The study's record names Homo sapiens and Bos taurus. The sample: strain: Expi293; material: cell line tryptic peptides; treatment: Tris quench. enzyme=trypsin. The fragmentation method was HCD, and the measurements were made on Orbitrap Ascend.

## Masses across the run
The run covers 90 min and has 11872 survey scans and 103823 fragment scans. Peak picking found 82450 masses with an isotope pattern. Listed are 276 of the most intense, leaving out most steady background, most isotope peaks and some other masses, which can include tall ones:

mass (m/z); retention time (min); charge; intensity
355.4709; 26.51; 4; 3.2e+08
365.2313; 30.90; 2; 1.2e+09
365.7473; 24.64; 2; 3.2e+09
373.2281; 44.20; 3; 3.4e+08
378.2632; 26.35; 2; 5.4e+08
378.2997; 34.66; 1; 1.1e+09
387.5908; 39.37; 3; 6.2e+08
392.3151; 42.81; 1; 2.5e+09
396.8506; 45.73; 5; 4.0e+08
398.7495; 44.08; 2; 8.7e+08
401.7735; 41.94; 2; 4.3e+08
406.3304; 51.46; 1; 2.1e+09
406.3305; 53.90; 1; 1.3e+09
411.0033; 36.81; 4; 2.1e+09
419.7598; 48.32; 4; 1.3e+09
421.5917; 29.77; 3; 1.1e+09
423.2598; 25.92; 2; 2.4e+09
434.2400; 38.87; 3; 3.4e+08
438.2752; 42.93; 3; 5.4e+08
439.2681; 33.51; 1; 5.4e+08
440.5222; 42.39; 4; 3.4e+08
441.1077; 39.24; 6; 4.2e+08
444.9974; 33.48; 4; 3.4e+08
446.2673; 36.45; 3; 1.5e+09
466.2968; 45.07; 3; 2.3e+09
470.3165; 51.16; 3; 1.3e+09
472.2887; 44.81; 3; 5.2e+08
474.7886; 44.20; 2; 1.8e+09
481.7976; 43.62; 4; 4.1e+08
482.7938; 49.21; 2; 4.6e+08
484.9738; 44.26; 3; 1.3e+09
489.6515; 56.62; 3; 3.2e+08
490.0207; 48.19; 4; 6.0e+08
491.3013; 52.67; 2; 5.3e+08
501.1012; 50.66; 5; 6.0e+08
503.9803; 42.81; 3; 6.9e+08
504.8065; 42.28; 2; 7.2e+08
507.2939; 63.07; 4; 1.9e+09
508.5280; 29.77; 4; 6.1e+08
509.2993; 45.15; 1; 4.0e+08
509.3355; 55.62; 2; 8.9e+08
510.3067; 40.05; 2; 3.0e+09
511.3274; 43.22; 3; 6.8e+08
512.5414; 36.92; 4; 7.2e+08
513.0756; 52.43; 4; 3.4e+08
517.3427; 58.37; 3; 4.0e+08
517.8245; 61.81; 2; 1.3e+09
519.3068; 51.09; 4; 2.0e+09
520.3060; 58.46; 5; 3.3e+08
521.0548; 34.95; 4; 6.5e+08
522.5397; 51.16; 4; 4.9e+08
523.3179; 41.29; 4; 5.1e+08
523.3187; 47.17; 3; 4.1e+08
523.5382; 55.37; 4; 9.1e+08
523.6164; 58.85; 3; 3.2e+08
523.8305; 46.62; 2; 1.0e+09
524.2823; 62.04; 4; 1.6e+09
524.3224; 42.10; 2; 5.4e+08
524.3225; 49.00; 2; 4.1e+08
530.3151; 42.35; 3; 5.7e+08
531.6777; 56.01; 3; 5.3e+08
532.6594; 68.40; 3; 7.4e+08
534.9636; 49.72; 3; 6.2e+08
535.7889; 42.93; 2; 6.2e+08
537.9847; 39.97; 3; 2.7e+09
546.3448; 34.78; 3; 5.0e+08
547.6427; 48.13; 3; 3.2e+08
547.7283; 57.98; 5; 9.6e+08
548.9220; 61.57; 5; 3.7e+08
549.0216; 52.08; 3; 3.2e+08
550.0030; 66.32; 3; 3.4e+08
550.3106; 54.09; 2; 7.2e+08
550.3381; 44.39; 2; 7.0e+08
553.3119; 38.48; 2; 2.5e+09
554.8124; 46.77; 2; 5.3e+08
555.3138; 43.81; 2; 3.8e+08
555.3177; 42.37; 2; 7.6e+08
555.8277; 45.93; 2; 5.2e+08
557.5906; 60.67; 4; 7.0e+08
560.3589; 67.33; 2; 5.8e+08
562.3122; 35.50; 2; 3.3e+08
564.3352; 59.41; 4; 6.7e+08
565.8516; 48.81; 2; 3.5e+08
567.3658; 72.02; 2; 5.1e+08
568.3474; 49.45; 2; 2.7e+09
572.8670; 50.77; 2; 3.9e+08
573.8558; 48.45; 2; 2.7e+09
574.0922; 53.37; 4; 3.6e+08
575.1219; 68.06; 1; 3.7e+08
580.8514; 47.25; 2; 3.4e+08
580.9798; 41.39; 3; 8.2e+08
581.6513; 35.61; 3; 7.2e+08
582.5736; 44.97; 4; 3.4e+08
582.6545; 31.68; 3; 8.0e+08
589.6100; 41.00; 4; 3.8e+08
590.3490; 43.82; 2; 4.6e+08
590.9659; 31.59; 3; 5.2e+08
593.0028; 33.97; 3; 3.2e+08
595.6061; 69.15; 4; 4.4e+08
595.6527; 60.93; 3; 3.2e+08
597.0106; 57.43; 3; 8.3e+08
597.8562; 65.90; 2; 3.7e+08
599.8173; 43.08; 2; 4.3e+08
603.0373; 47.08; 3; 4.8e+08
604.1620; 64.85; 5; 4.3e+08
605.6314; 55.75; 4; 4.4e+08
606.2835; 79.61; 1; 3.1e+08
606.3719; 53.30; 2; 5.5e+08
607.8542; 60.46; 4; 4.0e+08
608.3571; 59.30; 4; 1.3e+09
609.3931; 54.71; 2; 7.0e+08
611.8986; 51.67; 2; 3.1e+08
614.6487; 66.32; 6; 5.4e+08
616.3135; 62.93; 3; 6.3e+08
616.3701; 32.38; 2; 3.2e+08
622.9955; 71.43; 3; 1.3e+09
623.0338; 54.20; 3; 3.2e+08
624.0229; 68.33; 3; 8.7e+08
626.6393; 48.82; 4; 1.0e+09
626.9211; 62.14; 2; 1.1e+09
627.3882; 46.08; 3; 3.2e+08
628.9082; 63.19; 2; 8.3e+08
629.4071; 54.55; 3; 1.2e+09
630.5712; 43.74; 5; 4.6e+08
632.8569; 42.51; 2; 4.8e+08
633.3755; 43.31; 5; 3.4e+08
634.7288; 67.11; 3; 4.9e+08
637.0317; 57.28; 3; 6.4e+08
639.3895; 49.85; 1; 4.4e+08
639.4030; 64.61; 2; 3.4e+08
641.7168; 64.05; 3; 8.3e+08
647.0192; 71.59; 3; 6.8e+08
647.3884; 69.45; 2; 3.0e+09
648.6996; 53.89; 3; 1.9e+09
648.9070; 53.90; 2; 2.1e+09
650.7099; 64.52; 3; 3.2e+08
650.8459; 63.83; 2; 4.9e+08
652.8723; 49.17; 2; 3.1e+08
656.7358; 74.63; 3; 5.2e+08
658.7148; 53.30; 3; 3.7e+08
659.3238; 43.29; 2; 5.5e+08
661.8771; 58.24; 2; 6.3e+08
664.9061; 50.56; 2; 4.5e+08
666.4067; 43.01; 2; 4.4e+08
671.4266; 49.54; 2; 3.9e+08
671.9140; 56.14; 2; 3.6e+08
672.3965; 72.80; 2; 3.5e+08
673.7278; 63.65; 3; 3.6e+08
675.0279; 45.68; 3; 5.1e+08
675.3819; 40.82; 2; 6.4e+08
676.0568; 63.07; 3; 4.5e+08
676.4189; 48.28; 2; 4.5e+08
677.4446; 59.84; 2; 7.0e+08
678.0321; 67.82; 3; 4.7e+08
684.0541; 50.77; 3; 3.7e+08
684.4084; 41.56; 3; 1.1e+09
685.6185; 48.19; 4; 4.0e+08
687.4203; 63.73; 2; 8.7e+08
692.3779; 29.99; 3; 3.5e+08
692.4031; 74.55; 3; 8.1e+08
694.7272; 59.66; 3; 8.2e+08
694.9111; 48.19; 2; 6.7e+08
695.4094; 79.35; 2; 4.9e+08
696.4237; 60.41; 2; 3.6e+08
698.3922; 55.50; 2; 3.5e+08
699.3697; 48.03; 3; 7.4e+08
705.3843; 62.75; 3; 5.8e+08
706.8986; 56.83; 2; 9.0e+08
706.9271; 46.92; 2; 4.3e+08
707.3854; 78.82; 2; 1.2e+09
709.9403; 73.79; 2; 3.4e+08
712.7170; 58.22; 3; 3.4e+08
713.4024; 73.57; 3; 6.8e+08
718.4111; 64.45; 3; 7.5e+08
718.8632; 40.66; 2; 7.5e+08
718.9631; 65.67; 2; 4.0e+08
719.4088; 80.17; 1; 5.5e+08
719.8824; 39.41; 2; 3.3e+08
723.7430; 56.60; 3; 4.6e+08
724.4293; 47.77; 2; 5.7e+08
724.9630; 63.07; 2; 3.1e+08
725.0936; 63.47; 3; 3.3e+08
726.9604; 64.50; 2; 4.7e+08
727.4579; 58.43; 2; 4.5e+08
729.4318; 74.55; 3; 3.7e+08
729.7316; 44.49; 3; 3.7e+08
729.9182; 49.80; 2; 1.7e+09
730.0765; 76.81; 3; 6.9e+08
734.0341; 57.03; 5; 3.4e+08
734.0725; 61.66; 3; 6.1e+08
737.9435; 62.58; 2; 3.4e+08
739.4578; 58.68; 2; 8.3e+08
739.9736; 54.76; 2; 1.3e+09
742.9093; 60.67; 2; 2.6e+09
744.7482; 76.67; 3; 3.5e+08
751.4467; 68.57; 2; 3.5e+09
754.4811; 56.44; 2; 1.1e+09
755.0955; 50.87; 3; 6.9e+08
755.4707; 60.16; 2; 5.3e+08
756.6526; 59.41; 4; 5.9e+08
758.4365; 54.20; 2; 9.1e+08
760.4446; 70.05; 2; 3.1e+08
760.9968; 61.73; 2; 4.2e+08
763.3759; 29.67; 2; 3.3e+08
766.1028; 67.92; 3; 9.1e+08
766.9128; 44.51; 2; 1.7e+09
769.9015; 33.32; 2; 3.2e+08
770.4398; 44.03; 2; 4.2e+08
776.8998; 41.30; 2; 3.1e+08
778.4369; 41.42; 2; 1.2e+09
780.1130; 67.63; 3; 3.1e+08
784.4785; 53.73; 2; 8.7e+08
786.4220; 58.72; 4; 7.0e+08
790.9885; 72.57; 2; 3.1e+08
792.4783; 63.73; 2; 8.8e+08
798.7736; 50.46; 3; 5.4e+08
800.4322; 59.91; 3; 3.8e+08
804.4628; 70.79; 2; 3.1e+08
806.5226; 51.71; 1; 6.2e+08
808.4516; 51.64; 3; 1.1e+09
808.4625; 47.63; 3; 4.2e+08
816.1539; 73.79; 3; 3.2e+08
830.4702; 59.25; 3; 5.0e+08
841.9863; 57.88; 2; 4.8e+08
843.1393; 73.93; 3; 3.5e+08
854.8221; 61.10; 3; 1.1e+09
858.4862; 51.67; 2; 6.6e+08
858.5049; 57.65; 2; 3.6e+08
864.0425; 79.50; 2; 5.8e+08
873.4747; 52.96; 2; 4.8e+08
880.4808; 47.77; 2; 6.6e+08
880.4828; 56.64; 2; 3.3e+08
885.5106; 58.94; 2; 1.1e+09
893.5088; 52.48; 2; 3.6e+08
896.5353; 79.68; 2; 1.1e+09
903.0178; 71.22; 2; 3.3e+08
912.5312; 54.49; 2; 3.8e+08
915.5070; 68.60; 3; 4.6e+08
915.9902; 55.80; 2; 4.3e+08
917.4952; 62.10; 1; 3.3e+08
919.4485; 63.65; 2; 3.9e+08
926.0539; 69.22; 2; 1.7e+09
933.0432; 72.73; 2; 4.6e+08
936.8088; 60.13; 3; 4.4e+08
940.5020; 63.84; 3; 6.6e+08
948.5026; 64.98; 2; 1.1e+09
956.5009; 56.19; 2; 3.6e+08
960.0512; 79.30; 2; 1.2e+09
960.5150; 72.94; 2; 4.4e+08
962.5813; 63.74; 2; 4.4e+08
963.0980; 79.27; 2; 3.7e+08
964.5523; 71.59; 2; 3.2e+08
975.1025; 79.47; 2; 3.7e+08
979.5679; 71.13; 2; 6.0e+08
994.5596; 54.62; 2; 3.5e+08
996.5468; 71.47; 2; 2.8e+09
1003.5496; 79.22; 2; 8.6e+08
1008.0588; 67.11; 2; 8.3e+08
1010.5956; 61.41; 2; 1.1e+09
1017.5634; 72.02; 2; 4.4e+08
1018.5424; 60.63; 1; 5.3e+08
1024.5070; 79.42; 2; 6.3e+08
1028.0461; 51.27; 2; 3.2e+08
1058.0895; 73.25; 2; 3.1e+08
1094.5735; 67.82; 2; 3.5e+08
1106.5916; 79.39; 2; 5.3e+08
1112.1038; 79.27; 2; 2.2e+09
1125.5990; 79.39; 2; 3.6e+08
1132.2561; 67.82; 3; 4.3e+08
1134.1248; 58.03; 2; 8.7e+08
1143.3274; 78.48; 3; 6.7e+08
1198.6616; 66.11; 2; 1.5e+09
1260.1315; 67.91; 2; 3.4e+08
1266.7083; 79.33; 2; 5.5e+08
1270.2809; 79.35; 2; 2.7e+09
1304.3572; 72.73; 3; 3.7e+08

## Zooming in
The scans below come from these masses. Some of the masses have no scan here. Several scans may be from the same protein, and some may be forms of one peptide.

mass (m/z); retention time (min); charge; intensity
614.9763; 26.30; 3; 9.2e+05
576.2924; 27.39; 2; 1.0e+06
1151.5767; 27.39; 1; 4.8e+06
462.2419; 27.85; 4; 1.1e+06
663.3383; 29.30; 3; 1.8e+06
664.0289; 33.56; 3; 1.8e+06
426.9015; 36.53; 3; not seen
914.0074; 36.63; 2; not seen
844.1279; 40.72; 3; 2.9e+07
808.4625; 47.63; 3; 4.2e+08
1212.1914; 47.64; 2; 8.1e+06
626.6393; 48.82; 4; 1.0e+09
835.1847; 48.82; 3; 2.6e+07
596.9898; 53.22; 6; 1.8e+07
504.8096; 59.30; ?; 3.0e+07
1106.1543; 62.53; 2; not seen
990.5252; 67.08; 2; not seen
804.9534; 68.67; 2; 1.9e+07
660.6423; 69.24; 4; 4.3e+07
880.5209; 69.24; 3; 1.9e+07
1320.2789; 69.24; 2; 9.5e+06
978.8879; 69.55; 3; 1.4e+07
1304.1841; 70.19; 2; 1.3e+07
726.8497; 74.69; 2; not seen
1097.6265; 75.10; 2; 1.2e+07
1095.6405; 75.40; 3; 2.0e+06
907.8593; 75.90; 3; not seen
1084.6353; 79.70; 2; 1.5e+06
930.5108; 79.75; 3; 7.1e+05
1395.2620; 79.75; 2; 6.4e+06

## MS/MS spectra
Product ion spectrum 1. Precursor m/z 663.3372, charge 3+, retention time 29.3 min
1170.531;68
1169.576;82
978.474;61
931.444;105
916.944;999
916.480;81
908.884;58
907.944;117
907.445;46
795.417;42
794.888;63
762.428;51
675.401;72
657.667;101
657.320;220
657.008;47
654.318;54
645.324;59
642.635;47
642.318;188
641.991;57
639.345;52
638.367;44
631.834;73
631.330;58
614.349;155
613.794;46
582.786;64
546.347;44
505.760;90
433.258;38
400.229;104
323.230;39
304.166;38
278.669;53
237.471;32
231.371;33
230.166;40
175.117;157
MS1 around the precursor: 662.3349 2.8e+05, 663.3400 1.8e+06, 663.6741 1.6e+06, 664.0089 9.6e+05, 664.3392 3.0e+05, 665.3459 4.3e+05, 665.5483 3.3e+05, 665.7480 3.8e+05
Fragment annotation: 175.117: y1 +R; 400.229: y4 +PGA; 278.669: y5 2+ +R; 505.760: y11 2+; 613.794: y13 2+ +SE; 657.320: y14 2+ +S; 546.347: b3 +[TMTpro]-AGL; 675.401: b4 +E; 762.428: b5 +S; 794.888: b14 2+; 907.445: b17 2+ +PGA; 657.667: parent-NH3 3+
Match: [TMTpro]-AGLESSEGGGGPERPGAR
P(correct): 90%
Also possible: none
Source protein: Stearoyl-CoA desaturase 5 (SCD5, Q86SK9)

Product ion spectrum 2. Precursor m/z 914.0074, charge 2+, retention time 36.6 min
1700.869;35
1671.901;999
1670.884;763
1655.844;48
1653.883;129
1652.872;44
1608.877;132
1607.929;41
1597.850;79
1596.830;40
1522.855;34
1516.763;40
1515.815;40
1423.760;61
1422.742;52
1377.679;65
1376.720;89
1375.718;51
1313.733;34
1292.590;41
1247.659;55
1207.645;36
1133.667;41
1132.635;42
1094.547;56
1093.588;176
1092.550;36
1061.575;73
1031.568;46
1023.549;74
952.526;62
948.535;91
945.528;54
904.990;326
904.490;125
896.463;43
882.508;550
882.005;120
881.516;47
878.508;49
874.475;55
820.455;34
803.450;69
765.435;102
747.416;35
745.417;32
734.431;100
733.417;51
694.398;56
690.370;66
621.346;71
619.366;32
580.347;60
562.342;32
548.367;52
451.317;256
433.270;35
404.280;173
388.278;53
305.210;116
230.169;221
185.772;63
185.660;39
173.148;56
Fragment annotation: 451.317: y1 +K[TMTpro]; 694.398: y3 +NE; 765.435: y4 +A; 878.508: y5 +L; 1207.645: y8 +NSQ; 1422.742: y10 +SQ; 404.280: b1 +[TMTpro]-V; 619.366: b3 +SQ; 733.417: b4 +N; 820.455: b5 +S; 1061.575: b7 +QL; 1132.635: b8 +A; 1375.718: b10 +NE; 562.342: y2-H2O; 747.416: y4-H2O; 904.490: parent-H2O 2+; 904.990: parent-NH3 2+; 305.210: cleaved tag; 1376.720: b10 isotope
Match: [TMTpro]-VSQNSQLANEK[TMTpro] picked at isotope +1
P(correct): 99%
Also possible: none
Source protein: Rho-associated protein kinase 1 (ROCK1, Q13464)

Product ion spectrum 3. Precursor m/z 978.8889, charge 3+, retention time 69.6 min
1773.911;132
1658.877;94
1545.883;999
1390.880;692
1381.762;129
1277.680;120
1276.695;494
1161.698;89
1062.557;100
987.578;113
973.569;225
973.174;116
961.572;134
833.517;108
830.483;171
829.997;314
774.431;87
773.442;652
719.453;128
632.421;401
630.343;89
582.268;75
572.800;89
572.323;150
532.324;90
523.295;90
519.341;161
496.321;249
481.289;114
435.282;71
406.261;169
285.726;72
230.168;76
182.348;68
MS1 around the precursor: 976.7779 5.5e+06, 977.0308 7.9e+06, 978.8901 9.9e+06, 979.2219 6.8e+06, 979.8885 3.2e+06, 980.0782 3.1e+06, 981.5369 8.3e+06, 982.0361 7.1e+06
Fragment annotation: 1545.883: y11; 773.442: y11 2+; 829.997: y12 2+ +I; 987.578: y15 2+ +TVD; 406.261: b1 +[TMTpro]-T; 519.341: b2 +I; 632.421: b3 +L; 719.453: b4 +S; 833.517: b5 +N; 961.572: b6 +Q; 1161.698: b8 +TV; 1276.695: b9 +D
Match: [TMTpro]-TILSNQTVDIPENVDITLK[TMTpro]GR
P(correct): 90%
Also possible: none
Source protein: Large ribosomal subunit protein uL6 (RPL9, P32969)

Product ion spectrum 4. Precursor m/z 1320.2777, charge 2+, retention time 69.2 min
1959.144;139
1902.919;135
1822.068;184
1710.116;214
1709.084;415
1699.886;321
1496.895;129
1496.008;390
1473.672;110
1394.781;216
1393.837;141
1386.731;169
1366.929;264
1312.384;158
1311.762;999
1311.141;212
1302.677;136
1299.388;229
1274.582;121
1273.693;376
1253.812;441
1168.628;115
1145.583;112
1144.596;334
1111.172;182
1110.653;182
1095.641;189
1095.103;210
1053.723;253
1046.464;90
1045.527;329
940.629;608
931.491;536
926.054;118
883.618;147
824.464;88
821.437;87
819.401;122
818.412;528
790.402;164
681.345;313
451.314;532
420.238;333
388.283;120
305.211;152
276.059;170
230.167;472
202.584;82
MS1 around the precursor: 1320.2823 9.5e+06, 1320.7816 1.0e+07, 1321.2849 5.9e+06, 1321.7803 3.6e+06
Fragment annotation: 451.314: y1 +K[TMTpro]; 883.618: y2 +K[TMTpro]; 940.629: y3 +G; 1053.723: y4 +L; 1253.812: y6 +SL; 1366.929: y7 +L; 1709.084: y10 +NVE; 1110.653: y14 2+; 420.238: b1 +[TMTpro]-D; 681.345: b3 +FN; 818.412: b4 +H; 931.491: b5 +I; 1045.527: b6 +N; 1144.596: b7 +V; 1386.731: b9 +EL; 1311.762: parent-NH3 2+; 305.211: cleaved tag
Match: [TMTpro]-DFNHINVELSLLGK[TMTpro]K[TMTpro]
P(correct): 99%
Also possible: none
Source protein: Large ribosomal subunit protein uL6 (RPL9, P32969)

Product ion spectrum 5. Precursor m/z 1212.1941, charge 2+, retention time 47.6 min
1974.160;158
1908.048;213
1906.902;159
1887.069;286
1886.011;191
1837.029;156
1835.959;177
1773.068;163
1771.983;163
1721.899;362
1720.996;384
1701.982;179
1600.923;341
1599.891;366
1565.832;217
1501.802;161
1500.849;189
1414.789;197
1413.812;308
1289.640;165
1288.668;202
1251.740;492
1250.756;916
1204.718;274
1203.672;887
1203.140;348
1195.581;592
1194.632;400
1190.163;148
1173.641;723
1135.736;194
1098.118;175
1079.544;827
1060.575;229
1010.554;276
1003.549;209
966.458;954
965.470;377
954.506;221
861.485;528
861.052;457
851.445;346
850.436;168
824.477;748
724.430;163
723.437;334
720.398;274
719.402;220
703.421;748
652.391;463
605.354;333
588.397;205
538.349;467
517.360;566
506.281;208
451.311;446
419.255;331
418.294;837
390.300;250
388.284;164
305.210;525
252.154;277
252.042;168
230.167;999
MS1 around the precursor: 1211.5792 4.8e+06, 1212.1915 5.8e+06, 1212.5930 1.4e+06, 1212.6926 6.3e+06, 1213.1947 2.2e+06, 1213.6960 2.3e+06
Fragment annotation: 451.311: y1 +K[TMTpro]; 538.349: y2 +S; 652.391: y3 +N; 723.437: y4 +A; 824.477: y5 +T; 1173.641: y8 +YSV; 1288.668: y9 +D; 1720.996: y10 +K[TMTpro]; 1835.959: y11 +D; 1003.549: y13 2+ +VA; 418.294: b1 +[TMTpro]-I; 517.360: b2 +V; 588.397: b3 +A; 703.421: b4 +D; 1135.736: b5 +K[TMTpro]; 1250.756: b6 +D; 1413.812: b7 +Y; 1500.849: b8 +S; 1599.891: b9 +V; 1771.983: b11 +TA; 1886.011: b12 +N; 390.300: a1; 1203.672: parent-NH3 2+; 305.210: cleaved tag
Match: [TMTpro]-IVADK[TMTpro]DYSVTANSK[TMTpro]
P(correct): 99%
Also possible: none
Source protein: L-lactate dehydrogenase B chain (LDHB, P07195)

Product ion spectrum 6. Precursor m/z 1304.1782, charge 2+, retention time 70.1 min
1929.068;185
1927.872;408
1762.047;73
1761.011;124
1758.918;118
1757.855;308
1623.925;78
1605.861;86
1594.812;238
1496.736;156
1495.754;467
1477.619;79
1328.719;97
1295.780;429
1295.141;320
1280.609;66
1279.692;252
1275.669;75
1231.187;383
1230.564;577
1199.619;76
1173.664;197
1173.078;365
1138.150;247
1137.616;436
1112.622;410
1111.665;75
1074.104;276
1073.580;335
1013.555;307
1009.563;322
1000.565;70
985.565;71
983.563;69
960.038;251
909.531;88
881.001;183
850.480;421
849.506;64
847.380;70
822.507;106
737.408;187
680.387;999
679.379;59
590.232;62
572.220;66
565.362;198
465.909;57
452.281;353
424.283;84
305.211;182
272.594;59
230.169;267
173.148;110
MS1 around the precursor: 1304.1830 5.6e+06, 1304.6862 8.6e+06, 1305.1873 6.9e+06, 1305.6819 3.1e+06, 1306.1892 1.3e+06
Fragment annotation: 590.232: y5; 847.380: y8 +GTV; 1279.692: y9 +K[TMTpro]; 1495.754: y11 +SE; 1594.812: y12 +V; 1757.855: y13 +Y; 452.281: b1 +[TMTpro]-F; 565.362: b2 +L; 680.387: b3 +D; 737.408: b4 +G; 850.480: b5 +I; 1013.555: b6 +Y; 1112.622: b7 +V; 1328.719: b9 +SE; 1761.011: b10 +K[TMTpro]; 881.001: b10 2+; 909.531: b11 2+ +G; 960.038: b12 2+ +T; 1009.563: b13 2+ +V; 1073.580: b14 2+ +Q; 1137.616: b15 2+ +Q; 572.220: y5-H2O; 1000.565: b13-H2O 2+; 424.283: a1; 985.565: a6; 305.211: cleaved tag
Match: [TMTpro]-FLDGIYVSEK[TMTpro]GTVQQADE
P(correct): 99%
Also possible: none
Source protein: Large ribosomal subunit protein uL6 (RPL9, P32969)

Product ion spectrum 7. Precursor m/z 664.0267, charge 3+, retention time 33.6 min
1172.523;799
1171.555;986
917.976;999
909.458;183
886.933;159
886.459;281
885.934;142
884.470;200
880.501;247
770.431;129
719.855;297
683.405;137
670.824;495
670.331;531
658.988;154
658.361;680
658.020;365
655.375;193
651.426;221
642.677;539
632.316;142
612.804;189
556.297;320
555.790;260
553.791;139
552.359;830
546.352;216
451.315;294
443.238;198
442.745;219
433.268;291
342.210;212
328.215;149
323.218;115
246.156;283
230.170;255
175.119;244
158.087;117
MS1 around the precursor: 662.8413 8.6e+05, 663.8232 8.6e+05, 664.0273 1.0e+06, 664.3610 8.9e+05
Fragment annotation: 451.315: y1 +K[TMTpro]; 552.359: y2 +T; 651.426: y3 +V; 880.501: y5 +ND; 553.791: y7 2+ +PE; 433.268: b1 +[TMTpro]-Q; 546.352: b2 +L; 683.405: b3 +H; 342.210: b3 2+; 770.431: b4 +S; 884.470: b6 +GG; 442.745: b6 2+; 555.790: b8 2+ +PE; 612.804: b9 2+ +N; 670.331: b10 2+ +D; 719.855: b11 2+ +V; 658.020: parent-H2O 3+; 658.361: parent-NH3 3+
Match: [TMTpro]-QLHSGGPENDVTK[TMTpro]
P(correct): 99%
Also possible: none
Source protein: Small kinetochore-associated protein (KNSTRN, Q9Y448)

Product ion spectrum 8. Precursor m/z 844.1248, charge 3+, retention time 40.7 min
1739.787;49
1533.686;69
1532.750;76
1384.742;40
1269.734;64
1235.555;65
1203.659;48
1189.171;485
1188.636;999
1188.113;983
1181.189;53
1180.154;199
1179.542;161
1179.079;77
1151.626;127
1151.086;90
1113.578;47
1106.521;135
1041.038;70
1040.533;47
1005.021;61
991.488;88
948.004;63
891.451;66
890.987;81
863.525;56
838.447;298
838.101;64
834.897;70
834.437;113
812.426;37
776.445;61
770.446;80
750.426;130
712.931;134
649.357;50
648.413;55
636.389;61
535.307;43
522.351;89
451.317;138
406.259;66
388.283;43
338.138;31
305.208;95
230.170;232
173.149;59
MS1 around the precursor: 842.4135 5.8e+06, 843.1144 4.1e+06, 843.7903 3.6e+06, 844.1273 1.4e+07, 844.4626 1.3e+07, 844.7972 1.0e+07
Fragment annotation: 451.317: y1 +K[TMTpro]; 522.351: y2 +A; 636.389: y3 +N; 750.426: y4 +N; 863.525: y5 +L; 648.413: y6 2+ +K[TMTpro]; 712.931: y7 2+ +E; 770.446: y8 2+ +D; 406.259: b1 +[TMTpro]-T; 535.307: b2 +E; 649.357: b3 +N; 991.488: b6 +LND; 1106.521: b7 +D; 1235.555: b8 +E; 834.437: b9 2+ +K[TMTpro]; 890.987: b10 2+ +L; 948.004: b11 2+ +N; 1005.021: b12 2+ +N; 1040.533: b13 2+ +A; 838.447: parent-NH3 3+; 1041.038: b13 2+ isotope
Match: [TMTpro]-TENLNDDEK[TMTpro]LNNAK[TMTpro]
P(correct): 99%
Also possible: none
Source protein: Plastin-2 (LCP1, P13796)

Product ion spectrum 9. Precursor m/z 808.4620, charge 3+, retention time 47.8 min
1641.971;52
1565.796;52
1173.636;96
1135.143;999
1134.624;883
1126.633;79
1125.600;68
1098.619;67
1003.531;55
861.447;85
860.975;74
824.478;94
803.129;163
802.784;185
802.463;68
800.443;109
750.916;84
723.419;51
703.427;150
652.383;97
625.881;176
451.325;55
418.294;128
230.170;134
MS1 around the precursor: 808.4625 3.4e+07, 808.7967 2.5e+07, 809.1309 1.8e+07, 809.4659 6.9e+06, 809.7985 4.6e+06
Same neutral mass as scan 5, in a different charge state and at about the same time. Shared peaks include that scan's b1, b4, y3, y5, y8 and y13 2+.
Fragment annotation: 451.325: y1 +K[TMTpro]; 652.383: y3 +NS; 723.419: y4 +A; 824.478: y5 +T; 1173.636: y8 +YSV; 860.975: y10 2+ +K[TMTpro]D; 1003.531: y13 2+ +VAD; 418.294: b1 +[TMTpro]-I; 703.427: b4 +VAD; 625.881: b6 2+ +K[TMTpro]D; 750.916: b8 2+ +YS; 802.463: parent-H2O 3+; 802.784: parent-NH3 3+
Match: [TMTpro]-IVADK[TMTpro]DYSVTANSK[TMTpro]
P(correct): 99%
Also possible: none
Source protein: L-lactate dehydrogenase B chain (LDHB, P07195)

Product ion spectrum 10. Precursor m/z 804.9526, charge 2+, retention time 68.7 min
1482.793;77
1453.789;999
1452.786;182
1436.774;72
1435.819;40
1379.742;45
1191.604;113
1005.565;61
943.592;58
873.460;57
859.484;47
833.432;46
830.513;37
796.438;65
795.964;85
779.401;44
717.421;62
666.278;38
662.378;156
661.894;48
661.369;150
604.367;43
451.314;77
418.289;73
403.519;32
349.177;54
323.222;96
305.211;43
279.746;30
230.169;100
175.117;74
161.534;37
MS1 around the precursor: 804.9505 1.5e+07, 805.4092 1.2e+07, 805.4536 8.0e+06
Fragment annotation: 175.117: y1 +R; 349.177: y3 +SS; 779.401: y7; 1005.565: y9 +LI; 1191.604: y11 +GE; 604.367: b3 +[TMTpro]-LGE; 795.964: parent-H2O 2+; 796.438: parent-NH3 2+; 305.211: cleaved tag
Match: [TMTpro]-LGELILTSESSR
P(correct): 90%
Also possible: none
Source protein: Large ribosomal subunit protein mL62 (MRPL58, Q14197)

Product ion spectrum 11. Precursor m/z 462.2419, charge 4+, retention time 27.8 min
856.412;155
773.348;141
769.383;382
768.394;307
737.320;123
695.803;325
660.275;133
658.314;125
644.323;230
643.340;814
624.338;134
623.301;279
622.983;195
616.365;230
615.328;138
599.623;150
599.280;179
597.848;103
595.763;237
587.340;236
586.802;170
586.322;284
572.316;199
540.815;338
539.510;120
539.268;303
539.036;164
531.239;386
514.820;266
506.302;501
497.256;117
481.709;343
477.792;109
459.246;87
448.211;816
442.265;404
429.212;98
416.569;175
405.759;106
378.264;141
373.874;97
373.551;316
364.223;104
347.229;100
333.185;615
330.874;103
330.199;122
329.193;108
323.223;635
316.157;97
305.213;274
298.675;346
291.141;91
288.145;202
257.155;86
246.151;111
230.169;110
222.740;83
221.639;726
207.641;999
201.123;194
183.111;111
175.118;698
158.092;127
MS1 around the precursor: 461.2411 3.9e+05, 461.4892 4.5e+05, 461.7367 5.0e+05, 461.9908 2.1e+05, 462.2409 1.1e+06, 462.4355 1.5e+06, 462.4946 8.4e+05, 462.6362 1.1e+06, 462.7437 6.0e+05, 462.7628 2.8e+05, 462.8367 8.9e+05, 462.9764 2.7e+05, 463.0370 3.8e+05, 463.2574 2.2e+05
Fragment annotation: 175.118: y1 +R; 246.151: y2 +A; 333.185: y3 +S; 448.211: y4 +D; 442.265: b1 +[TMTpro]-H; 221.639: b1 2+; 405.759: b4 2+ +RVI; 477.792: b6 2+ +GS; 506.302: b7 2+ +G; 586.322: b8 2+ +C[Carbamidomethyl]; 643.340: b9 2+ +N; 158.092: y1-NH3; 316.157: y3-NH3; 658.314: y6-NH3; 481.709: y9-NH3 2+; 305.213: cleaved tag
Match: [TMTpro]-HRVIGSGC[Carbamidomethyl]NLDSAR
P(correct): 99%
Also possible: none
Source protein: L-lactate dehydrogenase B chain (LDHB, P07195)

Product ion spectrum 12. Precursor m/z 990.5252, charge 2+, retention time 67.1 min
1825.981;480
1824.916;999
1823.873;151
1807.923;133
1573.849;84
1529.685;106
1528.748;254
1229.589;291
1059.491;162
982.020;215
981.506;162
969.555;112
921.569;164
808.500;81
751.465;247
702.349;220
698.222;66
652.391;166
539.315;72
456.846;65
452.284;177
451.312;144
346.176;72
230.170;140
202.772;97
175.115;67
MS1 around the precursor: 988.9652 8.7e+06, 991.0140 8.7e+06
Fragment annotation: 702.349: y6; 1059.491: y10; 1229.589: y12 +GI; 1528.748: y15 +SLV; 452.284: b1 +[TMTpro]-F; 539.315: b2 +S; 652.391: b3 +L; 751.465: b4 +V; 808.500: b5 +G; 921.569: b6 +I; 981.506: parent-H2O 2+; 982.020: parent-NH3 2+
Match: [TMTpro]-FSLVGIGGQDLNEGNR
P(correct): 90%
Also possible: none
Source protein: Plastin-2 (LCP1, P13796)

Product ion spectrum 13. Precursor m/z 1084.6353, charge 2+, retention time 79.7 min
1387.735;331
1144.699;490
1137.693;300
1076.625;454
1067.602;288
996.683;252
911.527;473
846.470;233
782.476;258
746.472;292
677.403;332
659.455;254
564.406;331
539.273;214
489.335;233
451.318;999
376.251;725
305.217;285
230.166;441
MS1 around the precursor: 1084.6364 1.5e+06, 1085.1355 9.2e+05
Fragment annotation: 451.318: y1 +K[TMTpro]; 564.406: y2 +L; 782.476: y4 +SM; 911.527: y5 +E; 1137.693: y7 +LI; 376.251: b1 +[TMTpro]-A; 489.335: b2 +I; 746.472: b5 +GLS; 1144.699: b9; 305.217: cleaved tag
Match: [TMTpro]-AIGLSVADLIESMLK[TMTpro]
P(correct): 99%
Also possible: none
Source protein: L-lactate dehydrogenase B chain (LDHB, P07195)

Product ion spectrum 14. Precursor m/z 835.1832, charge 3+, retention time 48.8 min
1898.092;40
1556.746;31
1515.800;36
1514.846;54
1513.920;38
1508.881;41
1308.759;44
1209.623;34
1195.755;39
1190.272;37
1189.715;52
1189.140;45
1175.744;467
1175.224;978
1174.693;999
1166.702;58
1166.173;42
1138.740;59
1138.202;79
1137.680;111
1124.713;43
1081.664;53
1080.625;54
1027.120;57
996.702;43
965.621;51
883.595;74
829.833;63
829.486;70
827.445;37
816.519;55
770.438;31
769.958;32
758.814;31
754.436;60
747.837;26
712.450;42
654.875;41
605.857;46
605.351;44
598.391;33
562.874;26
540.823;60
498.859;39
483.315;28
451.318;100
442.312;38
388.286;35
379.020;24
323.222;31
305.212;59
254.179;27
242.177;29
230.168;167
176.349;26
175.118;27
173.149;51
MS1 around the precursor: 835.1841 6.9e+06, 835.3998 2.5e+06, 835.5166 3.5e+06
Fragment annotation: 451.318: y1 +K[TMTpro]; 442.312: y2 2+ +K[TMTpro]; 996.702: y3 +L; 498.859: y3 2+; 562.874: y4 2+ +Q; 598.391: y5 2+ +A; 712.450: y7 2+ +EV; 769.958: y8 2+ +D; 965.621: b3 +[TMTpro]-LK[TMTpro]D; 483.315: b3 2+; 540.823: b4 2+ +D; 605.351: b5 2+ +E; 1308.759: b6 +V; 654.875: b6 2+; 754.436: b8 2+ +AQ; 1027.120: b10 2+ +LK[TMTpro]; 305.212: cleaved tag; 605.857: b5 2+ isotope
Match: [TMTpro]-LK[TMTpro]DDEVAQLK[TMTpro]K[TMTpro]
P(correct): 90%
Also possible: none
Source protein: L-lactate dehydrogenase B chain (LDHB, P07195)

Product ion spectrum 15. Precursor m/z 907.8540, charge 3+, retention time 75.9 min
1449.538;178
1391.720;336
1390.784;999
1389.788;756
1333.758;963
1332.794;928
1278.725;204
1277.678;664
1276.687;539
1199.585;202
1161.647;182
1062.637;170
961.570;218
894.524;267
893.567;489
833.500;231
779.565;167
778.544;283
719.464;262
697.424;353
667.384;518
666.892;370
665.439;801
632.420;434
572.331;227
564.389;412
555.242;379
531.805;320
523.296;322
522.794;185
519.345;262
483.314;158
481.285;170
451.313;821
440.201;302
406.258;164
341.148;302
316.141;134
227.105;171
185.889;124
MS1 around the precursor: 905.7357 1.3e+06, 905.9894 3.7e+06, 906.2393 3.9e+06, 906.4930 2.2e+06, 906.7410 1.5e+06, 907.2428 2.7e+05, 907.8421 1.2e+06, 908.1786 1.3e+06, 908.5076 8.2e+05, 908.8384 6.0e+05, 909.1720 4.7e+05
Against scan 3, this peptide measures about 213.10 Da lighter. Recurring here: scan 3's b1, b2, b3, b4, b5, b6 and b9. Shifted by that mass, divided by the ion's charge: that scan's y11 to 1332.794 (y9 here), y11 2+ to 666.892 (y9 2+ here).
Fragment annotation: 451.313: y1 +K[TMTpro]; 665.439: y3 +TL; 778.544: y4 +I; 893.567: y5 +D; 1332.794: y9; 666.892: y9 2+; 406.258: b1 +[TMTpro]-T; 519.345: b2 +I; 632.420: b3 +L; 719.464: b4 +S; 833.500: b5 +N; 961.570: b6 +Q; 1276.687: b9 +TVD; 1389.788: b10 +I; 555.242: internal PENVD; 1390.784: b10 isotope
Match: [TMTpro]-TILSNQTVDIPENVDITLK[TMTpro]
P(correct): 99%
Also possible: none
Source protein: Large ribosomal subunit protein uL6 (RPL9, P32969)

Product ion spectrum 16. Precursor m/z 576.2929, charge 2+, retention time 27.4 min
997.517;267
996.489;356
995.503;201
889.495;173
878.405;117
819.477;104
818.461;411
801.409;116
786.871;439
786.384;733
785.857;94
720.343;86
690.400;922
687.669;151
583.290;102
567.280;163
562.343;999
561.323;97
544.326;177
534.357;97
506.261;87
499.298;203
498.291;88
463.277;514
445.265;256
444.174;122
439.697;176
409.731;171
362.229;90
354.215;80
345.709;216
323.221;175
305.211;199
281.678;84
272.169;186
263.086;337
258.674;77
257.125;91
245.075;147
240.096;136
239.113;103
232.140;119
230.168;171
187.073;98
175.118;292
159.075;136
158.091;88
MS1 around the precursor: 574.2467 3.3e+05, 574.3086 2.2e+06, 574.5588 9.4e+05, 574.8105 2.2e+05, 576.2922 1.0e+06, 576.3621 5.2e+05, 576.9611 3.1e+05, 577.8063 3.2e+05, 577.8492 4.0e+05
Fragment annotation: 263.086: y2 +DE; 362.229: b1 +[TMTpro]-G; 463.277: b2 +T; 562.343: b3 +V; 690.400: b4 +Q; 818.461: b5 +Q; 889.495: b6 +A; 245.075: y2-H2O; 445.265: b2-H2O; 567.280: parent-H2O 2+; 305.211: cleaved tag
Match: [TMTpro]-GTVQQADE
P(correct): 99%
Also possible: none
Source protein: Large ribosomal subunit protein uL6 (RPL9, P32969)

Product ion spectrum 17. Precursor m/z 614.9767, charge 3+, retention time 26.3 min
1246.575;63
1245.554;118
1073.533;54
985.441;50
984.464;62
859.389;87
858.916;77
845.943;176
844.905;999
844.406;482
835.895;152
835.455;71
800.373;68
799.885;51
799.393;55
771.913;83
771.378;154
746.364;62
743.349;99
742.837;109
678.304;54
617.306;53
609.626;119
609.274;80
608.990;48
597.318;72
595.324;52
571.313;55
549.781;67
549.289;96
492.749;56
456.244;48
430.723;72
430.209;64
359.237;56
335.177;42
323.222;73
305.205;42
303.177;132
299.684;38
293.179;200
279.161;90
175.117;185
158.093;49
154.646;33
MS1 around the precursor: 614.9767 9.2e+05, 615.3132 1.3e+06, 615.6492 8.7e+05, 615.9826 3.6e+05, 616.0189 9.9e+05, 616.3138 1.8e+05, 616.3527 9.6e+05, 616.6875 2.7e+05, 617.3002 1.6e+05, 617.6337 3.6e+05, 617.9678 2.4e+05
Fragment annotation: 175.117: y1 +R; 359.237: y3 +LA; 746.364: y6 +EEE; 1245.554: y11; 299.684: b2 2+ +[TMTpro]-HR; 456.244: b5 2+ +PSE; 549.289: b7 2+ +AD; 742.837: b10 2+ +EEE; 799.393: b11 2+ +L; 158.093: y1-NH3
Match: [TMTpro]-HRPSEADEEELAR
P(correct): 90%
Also possible: none
Source protein: AP-3 complex subunit delta-1 (AP3D1, O14617)

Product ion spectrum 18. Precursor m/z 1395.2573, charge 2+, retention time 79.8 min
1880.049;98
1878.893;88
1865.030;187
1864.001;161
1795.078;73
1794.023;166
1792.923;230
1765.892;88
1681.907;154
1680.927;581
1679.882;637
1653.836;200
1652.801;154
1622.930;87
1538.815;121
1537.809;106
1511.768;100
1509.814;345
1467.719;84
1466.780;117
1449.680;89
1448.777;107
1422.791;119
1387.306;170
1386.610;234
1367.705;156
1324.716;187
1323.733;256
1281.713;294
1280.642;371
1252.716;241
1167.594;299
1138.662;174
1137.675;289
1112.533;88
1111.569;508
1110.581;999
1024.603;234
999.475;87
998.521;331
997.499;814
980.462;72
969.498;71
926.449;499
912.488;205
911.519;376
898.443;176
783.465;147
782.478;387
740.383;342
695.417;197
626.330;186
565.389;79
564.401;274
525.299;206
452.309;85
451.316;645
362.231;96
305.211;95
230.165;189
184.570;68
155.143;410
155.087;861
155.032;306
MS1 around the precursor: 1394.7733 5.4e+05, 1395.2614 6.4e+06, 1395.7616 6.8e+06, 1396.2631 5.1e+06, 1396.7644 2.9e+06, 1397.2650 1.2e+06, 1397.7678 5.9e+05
Compared with scan 13, the neutral mass is about 621.24 Da heavier. The peaks in common include scan 13's y1, y2, y4, y5 and y7. Shifted by that mass: that scan's b1 to 997.499 (b6 here), b2 to 1110.581 (b7 here), b5 to 1367.705 (b10 here).
Fragment annotation: 451.316: y1 +K[TMTpro]; 564.401: y2 +L; 782.478: y4 +SM; 911.519: y5 +E; 1024.603: y6 +I; 1137.675: y7 +L; 1252.716: y8 +D; 1323.733: y9 +A; 1422.791: y10 +V; 1509.814: y11 +S; 1622.930: y12 +L; 362.231: b1 +[TMTpro]-G; 525.299: b2 +Y; 626.330: b3 +T; 740.383: b4 +N; 926.449: b5 +W; 997.499: b6 +A; 1110.581: b7 +I; 1167.594: b8 +G; 1367.705: b10 +LS; 1466.780: b11 +V; 1537.809: b12 +A; 980.462: b6-NH3; 1448.777: b11-H2O; 969.498: a6; 305.211: cleaved tag; 1538.815: b12 isotope
Match: [TMTpro]-GYTNWAIGLSVADLIESMLK[TMTpro]
P(correct): 99%
Also possible: none
Source protein: L-lactate dehydrogenase B chain (LDHB, P07195)

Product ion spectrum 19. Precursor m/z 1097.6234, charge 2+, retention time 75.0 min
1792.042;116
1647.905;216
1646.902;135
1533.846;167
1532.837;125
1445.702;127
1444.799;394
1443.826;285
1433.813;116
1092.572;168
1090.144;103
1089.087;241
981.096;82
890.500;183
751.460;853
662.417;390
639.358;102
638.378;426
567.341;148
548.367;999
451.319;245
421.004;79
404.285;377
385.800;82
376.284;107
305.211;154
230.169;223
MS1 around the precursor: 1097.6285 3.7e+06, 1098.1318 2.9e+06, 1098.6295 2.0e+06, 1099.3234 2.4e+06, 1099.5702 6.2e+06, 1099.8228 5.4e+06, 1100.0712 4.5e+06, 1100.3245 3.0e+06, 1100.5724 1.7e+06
Fragment annotation: 451.319: y1 +K[TMTpro]; 548.367: y2 +P; 662.417: y3 +N; 1443.826: y10; 404.285: b1 +[TMTpro]-V; 567.341: b2 +Y; 638.378: b3 +A; 751.460: b4 +L; 1092.572: b7 +PED; 1433.813: b10 +LVE; 1532.837: b11 +V; 1646.902: b12 +N; 376.284: a1; 305.211: cleaved tag; 1533.846: b11 isotope; 1647.905: b12 isotope
Match: [TMTpro]-VYALPEDLVEVNPK[TMTpro]
P(correct): 99%
Also possible: none
Source protein: Plastin-2 (LCP1, P13796)

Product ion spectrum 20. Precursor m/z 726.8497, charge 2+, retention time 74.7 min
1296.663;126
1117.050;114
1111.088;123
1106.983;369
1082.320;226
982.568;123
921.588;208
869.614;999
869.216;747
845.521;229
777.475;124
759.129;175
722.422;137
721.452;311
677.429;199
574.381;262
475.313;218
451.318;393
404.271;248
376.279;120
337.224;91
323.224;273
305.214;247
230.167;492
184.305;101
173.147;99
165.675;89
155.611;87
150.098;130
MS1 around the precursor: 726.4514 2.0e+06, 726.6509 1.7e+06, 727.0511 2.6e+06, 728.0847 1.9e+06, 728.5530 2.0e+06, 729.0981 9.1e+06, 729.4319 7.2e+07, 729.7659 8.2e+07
Fragment annotation: none
Match: no confident match

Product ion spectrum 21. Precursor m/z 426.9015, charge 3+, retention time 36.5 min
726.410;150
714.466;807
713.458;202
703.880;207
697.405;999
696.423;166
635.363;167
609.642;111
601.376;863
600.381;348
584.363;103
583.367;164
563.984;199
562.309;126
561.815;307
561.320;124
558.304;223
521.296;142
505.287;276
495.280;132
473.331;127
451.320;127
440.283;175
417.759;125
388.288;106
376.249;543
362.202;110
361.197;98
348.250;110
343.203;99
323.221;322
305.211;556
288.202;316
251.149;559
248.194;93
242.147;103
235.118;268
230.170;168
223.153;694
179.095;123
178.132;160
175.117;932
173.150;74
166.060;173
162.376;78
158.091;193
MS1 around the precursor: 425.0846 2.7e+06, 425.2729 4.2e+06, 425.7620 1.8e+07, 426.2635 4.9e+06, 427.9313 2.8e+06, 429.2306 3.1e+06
Fragment annotation: none
Match: unidentified

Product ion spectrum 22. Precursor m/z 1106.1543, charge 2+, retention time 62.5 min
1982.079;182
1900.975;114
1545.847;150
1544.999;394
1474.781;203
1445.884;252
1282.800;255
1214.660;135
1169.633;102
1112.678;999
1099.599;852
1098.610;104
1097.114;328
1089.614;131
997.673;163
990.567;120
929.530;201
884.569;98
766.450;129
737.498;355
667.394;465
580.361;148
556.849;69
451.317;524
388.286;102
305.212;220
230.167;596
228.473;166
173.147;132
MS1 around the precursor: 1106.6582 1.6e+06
Fragment annotation: 451.317: y1 +K[TMTpro]; 580.361: y2 +E; 667.394: y3 +S; 766.450: y4 +V; 929.530: y5 +Y; 1214.660: y8 +DGI; 884.569: b2 +[TMTpro]-K[TMTpro]F; 997.673: b3 +L; 1112.678: b4 +D; 1282.800: b6 +GI; 1445.884: b7 +Y; 305.212: cleaved tag
Match: [TMTpro]-K[TMTpro]FLDGIYVSEK[TMTpro]
P(correct): 99%
Also possible: none
Source protein: Large ribosomal subunit protein uL6 (RPL9, P32969)

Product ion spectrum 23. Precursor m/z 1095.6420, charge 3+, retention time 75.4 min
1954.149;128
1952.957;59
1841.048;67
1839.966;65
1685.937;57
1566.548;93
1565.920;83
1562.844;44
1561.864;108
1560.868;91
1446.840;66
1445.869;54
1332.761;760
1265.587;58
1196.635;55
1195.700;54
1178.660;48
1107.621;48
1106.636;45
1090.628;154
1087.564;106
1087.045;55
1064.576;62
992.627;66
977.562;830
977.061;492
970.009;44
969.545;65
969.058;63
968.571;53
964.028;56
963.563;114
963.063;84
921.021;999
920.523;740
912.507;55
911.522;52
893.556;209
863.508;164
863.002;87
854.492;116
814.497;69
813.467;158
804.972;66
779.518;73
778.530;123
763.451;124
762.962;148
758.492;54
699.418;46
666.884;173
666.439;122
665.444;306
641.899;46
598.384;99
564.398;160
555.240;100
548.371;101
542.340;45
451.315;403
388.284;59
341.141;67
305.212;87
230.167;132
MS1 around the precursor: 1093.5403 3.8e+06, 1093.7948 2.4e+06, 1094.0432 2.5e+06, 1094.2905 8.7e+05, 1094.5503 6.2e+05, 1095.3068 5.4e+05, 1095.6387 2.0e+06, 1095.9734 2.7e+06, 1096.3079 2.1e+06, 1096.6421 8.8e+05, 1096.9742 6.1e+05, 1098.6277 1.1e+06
Against scan 15, this peptide measures about 563.36 Da heavier. Recurring here: scan 15's y1, y3, y4, y5 and y9 2+.
Fragment annotation: 451.315: y1 +K[TMTpro]; 564.398: y2 +L; 665.444: y3 +T; 778.530: y4 +I; 893.556: y5 +D; 992.627: y6 +V; 1332.761: y9 +PEN; 666.884: y9 2+; 1445.869: y10 +I; 1560.868: y11 +D; 598.384: b5 2+; 641.899: b6 2+ +S; 762.962: b8 2+ +NQ; 813.467: b9 2+ +T; 863.002: b10 2+ +V; 920.523: b11 2+ +D; 977.061: b12 2+ +I; 804.972: b9-NH3 2+; 854.492: b10-NH3 2+; 911.522: b11-H2O 2+; 341.141: internal PEN; 555.240: internal PENVD; 305.212: cleaved tag; 863.508: b10 2+ isotope; 921.021: b11 2+ isotope; 977.562: b12 2+ isotope; 1561.864: y11 isotope
Match: [TMTpro]-MK[TMTpro]TILSNQTVDIPENVDITLK[TMTpro]
P(correct): 90%
Also possible: none
Source protein: Large ribosomal subunit protein uL6 (RPL9, P32969)

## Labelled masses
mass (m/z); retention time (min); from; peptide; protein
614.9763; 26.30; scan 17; [TMTpro]-HRPSEADEEELAR; AP3D1
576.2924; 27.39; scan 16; [TMTpro]-GTVQQADE; RPL9
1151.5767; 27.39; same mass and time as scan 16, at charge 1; [TMTpro]-GTVQQADE; RPL9
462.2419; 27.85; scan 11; [TMTpro]-HRVIGSGC[Carbamidomethyl]NLDSAR; LDHB
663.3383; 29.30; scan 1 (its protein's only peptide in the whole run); [TMTpro]-AGLESSEGGGGPERPGAR; SCD5 (rests on one peptide)
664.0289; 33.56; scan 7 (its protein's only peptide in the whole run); [TMTpro]-QLHSGGPENDVTK[TMTpro]; KNSTRN (rests on one peptide)
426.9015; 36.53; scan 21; unknown; -
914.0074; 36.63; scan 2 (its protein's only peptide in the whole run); [TMTpro]-VSQNSQLANEK[TMTpro] picked at isotope +1; ROCK1 (rests on one peptide)
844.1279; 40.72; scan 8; [TMTpro]-TENLNDDEK[TMTpro]LNNAK[TMTpro]; LCP1
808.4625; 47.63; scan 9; [TMTpro]-IVADK[TMTpro]DYSVTANSK[TMTpro]; LDHB
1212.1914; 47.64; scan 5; [TMTpro]-IVADK[TMTpro]DYSVTANSK[TMTpro]; LDHB
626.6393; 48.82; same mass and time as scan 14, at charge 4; [TMTpro]-LK[TMTpro]DDEVAQLK[TMTpro]K[TMTpro]; LDHB
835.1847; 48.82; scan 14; [TMTpro]-LK[TMTpro]DDEVAQLK[TMTpro]K[TMTpro]; LDHB
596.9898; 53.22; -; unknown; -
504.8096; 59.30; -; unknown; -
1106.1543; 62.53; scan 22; [TMTpro]-K[TMTpro]FLDGIYVSEK[TMTpro]; RPL9
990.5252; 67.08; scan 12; [TMTpro]-FSLVGIGGQDLNEGNR; LCP1
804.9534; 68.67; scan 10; [TMTpro]-LGELILTSESSR; MRPL58
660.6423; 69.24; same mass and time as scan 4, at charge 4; [TMTpro]-DFNHINVELSLLGK[TMTpro]K[TMTpro]; RPL9
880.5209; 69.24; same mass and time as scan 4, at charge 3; [TMTpro]-DFNHINVELSLLGK[TMTpro]K[TMTpro]; RPL9
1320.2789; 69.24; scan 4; [TMTpro]-DFNHINVELSLLGK[TMTpro]K[TMTpro]; RPL9
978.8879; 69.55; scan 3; [TMTpro]-TILSNQTVDIPENVDITLK[TMTpro]GR; RPL9
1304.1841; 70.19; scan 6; [TMTpro]-FLDGIYVSEK[TMTpro]GTVQQADE; RPL9
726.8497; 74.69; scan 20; unknown; -
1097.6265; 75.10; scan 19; [TMTpro]-VYALPEDLVEVNPK[TMTpro]; LCP1
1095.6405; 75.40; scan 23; [TMTpro]-MK[TMTpro]TILSNQTVDIPENVDITLK[TMTpro]; RPL9
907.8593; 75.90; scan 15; [TMTpro]-TILSNQTVDIPENVDITLK[TMTpro]; RPL9
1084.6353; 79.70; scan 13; [TMTpro]-AIGLSVADLIESMLK[TMTpro]; LDHB
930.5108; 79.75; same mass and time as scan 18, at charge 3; [TMTpro]-GYTNWAIGLSVADLIESMLK[TMTpro]; LDHB
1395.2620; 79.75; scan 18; [TMTpro]-GYTNWAIGLSVADLIESMLK[TMTpro]; LDHB

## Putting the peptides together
- Scans 3, 4, 6, 15, 16, 22 and 23: 7 peptides of Large ribosomal subunit protein uL6 (RPL9, P32969). These scans cover residues 1-23, 37-51 and 174-192 of its 192 residues.
- Scans 5, 9, 11, 13, 14 and 18: 5 peptides of L-lactate dehydrogenase B chain (LDHB, P07195). These scans cover residues 78-91, 157-170, 247-266 and 309-319 of its 334 residues.
- Scans 8, 12 and 19: 3 peptides of Plastin-2 (LCP1, P13796). These scans cover residues 473-488, 571-584 and 597-610 of its 627 residues.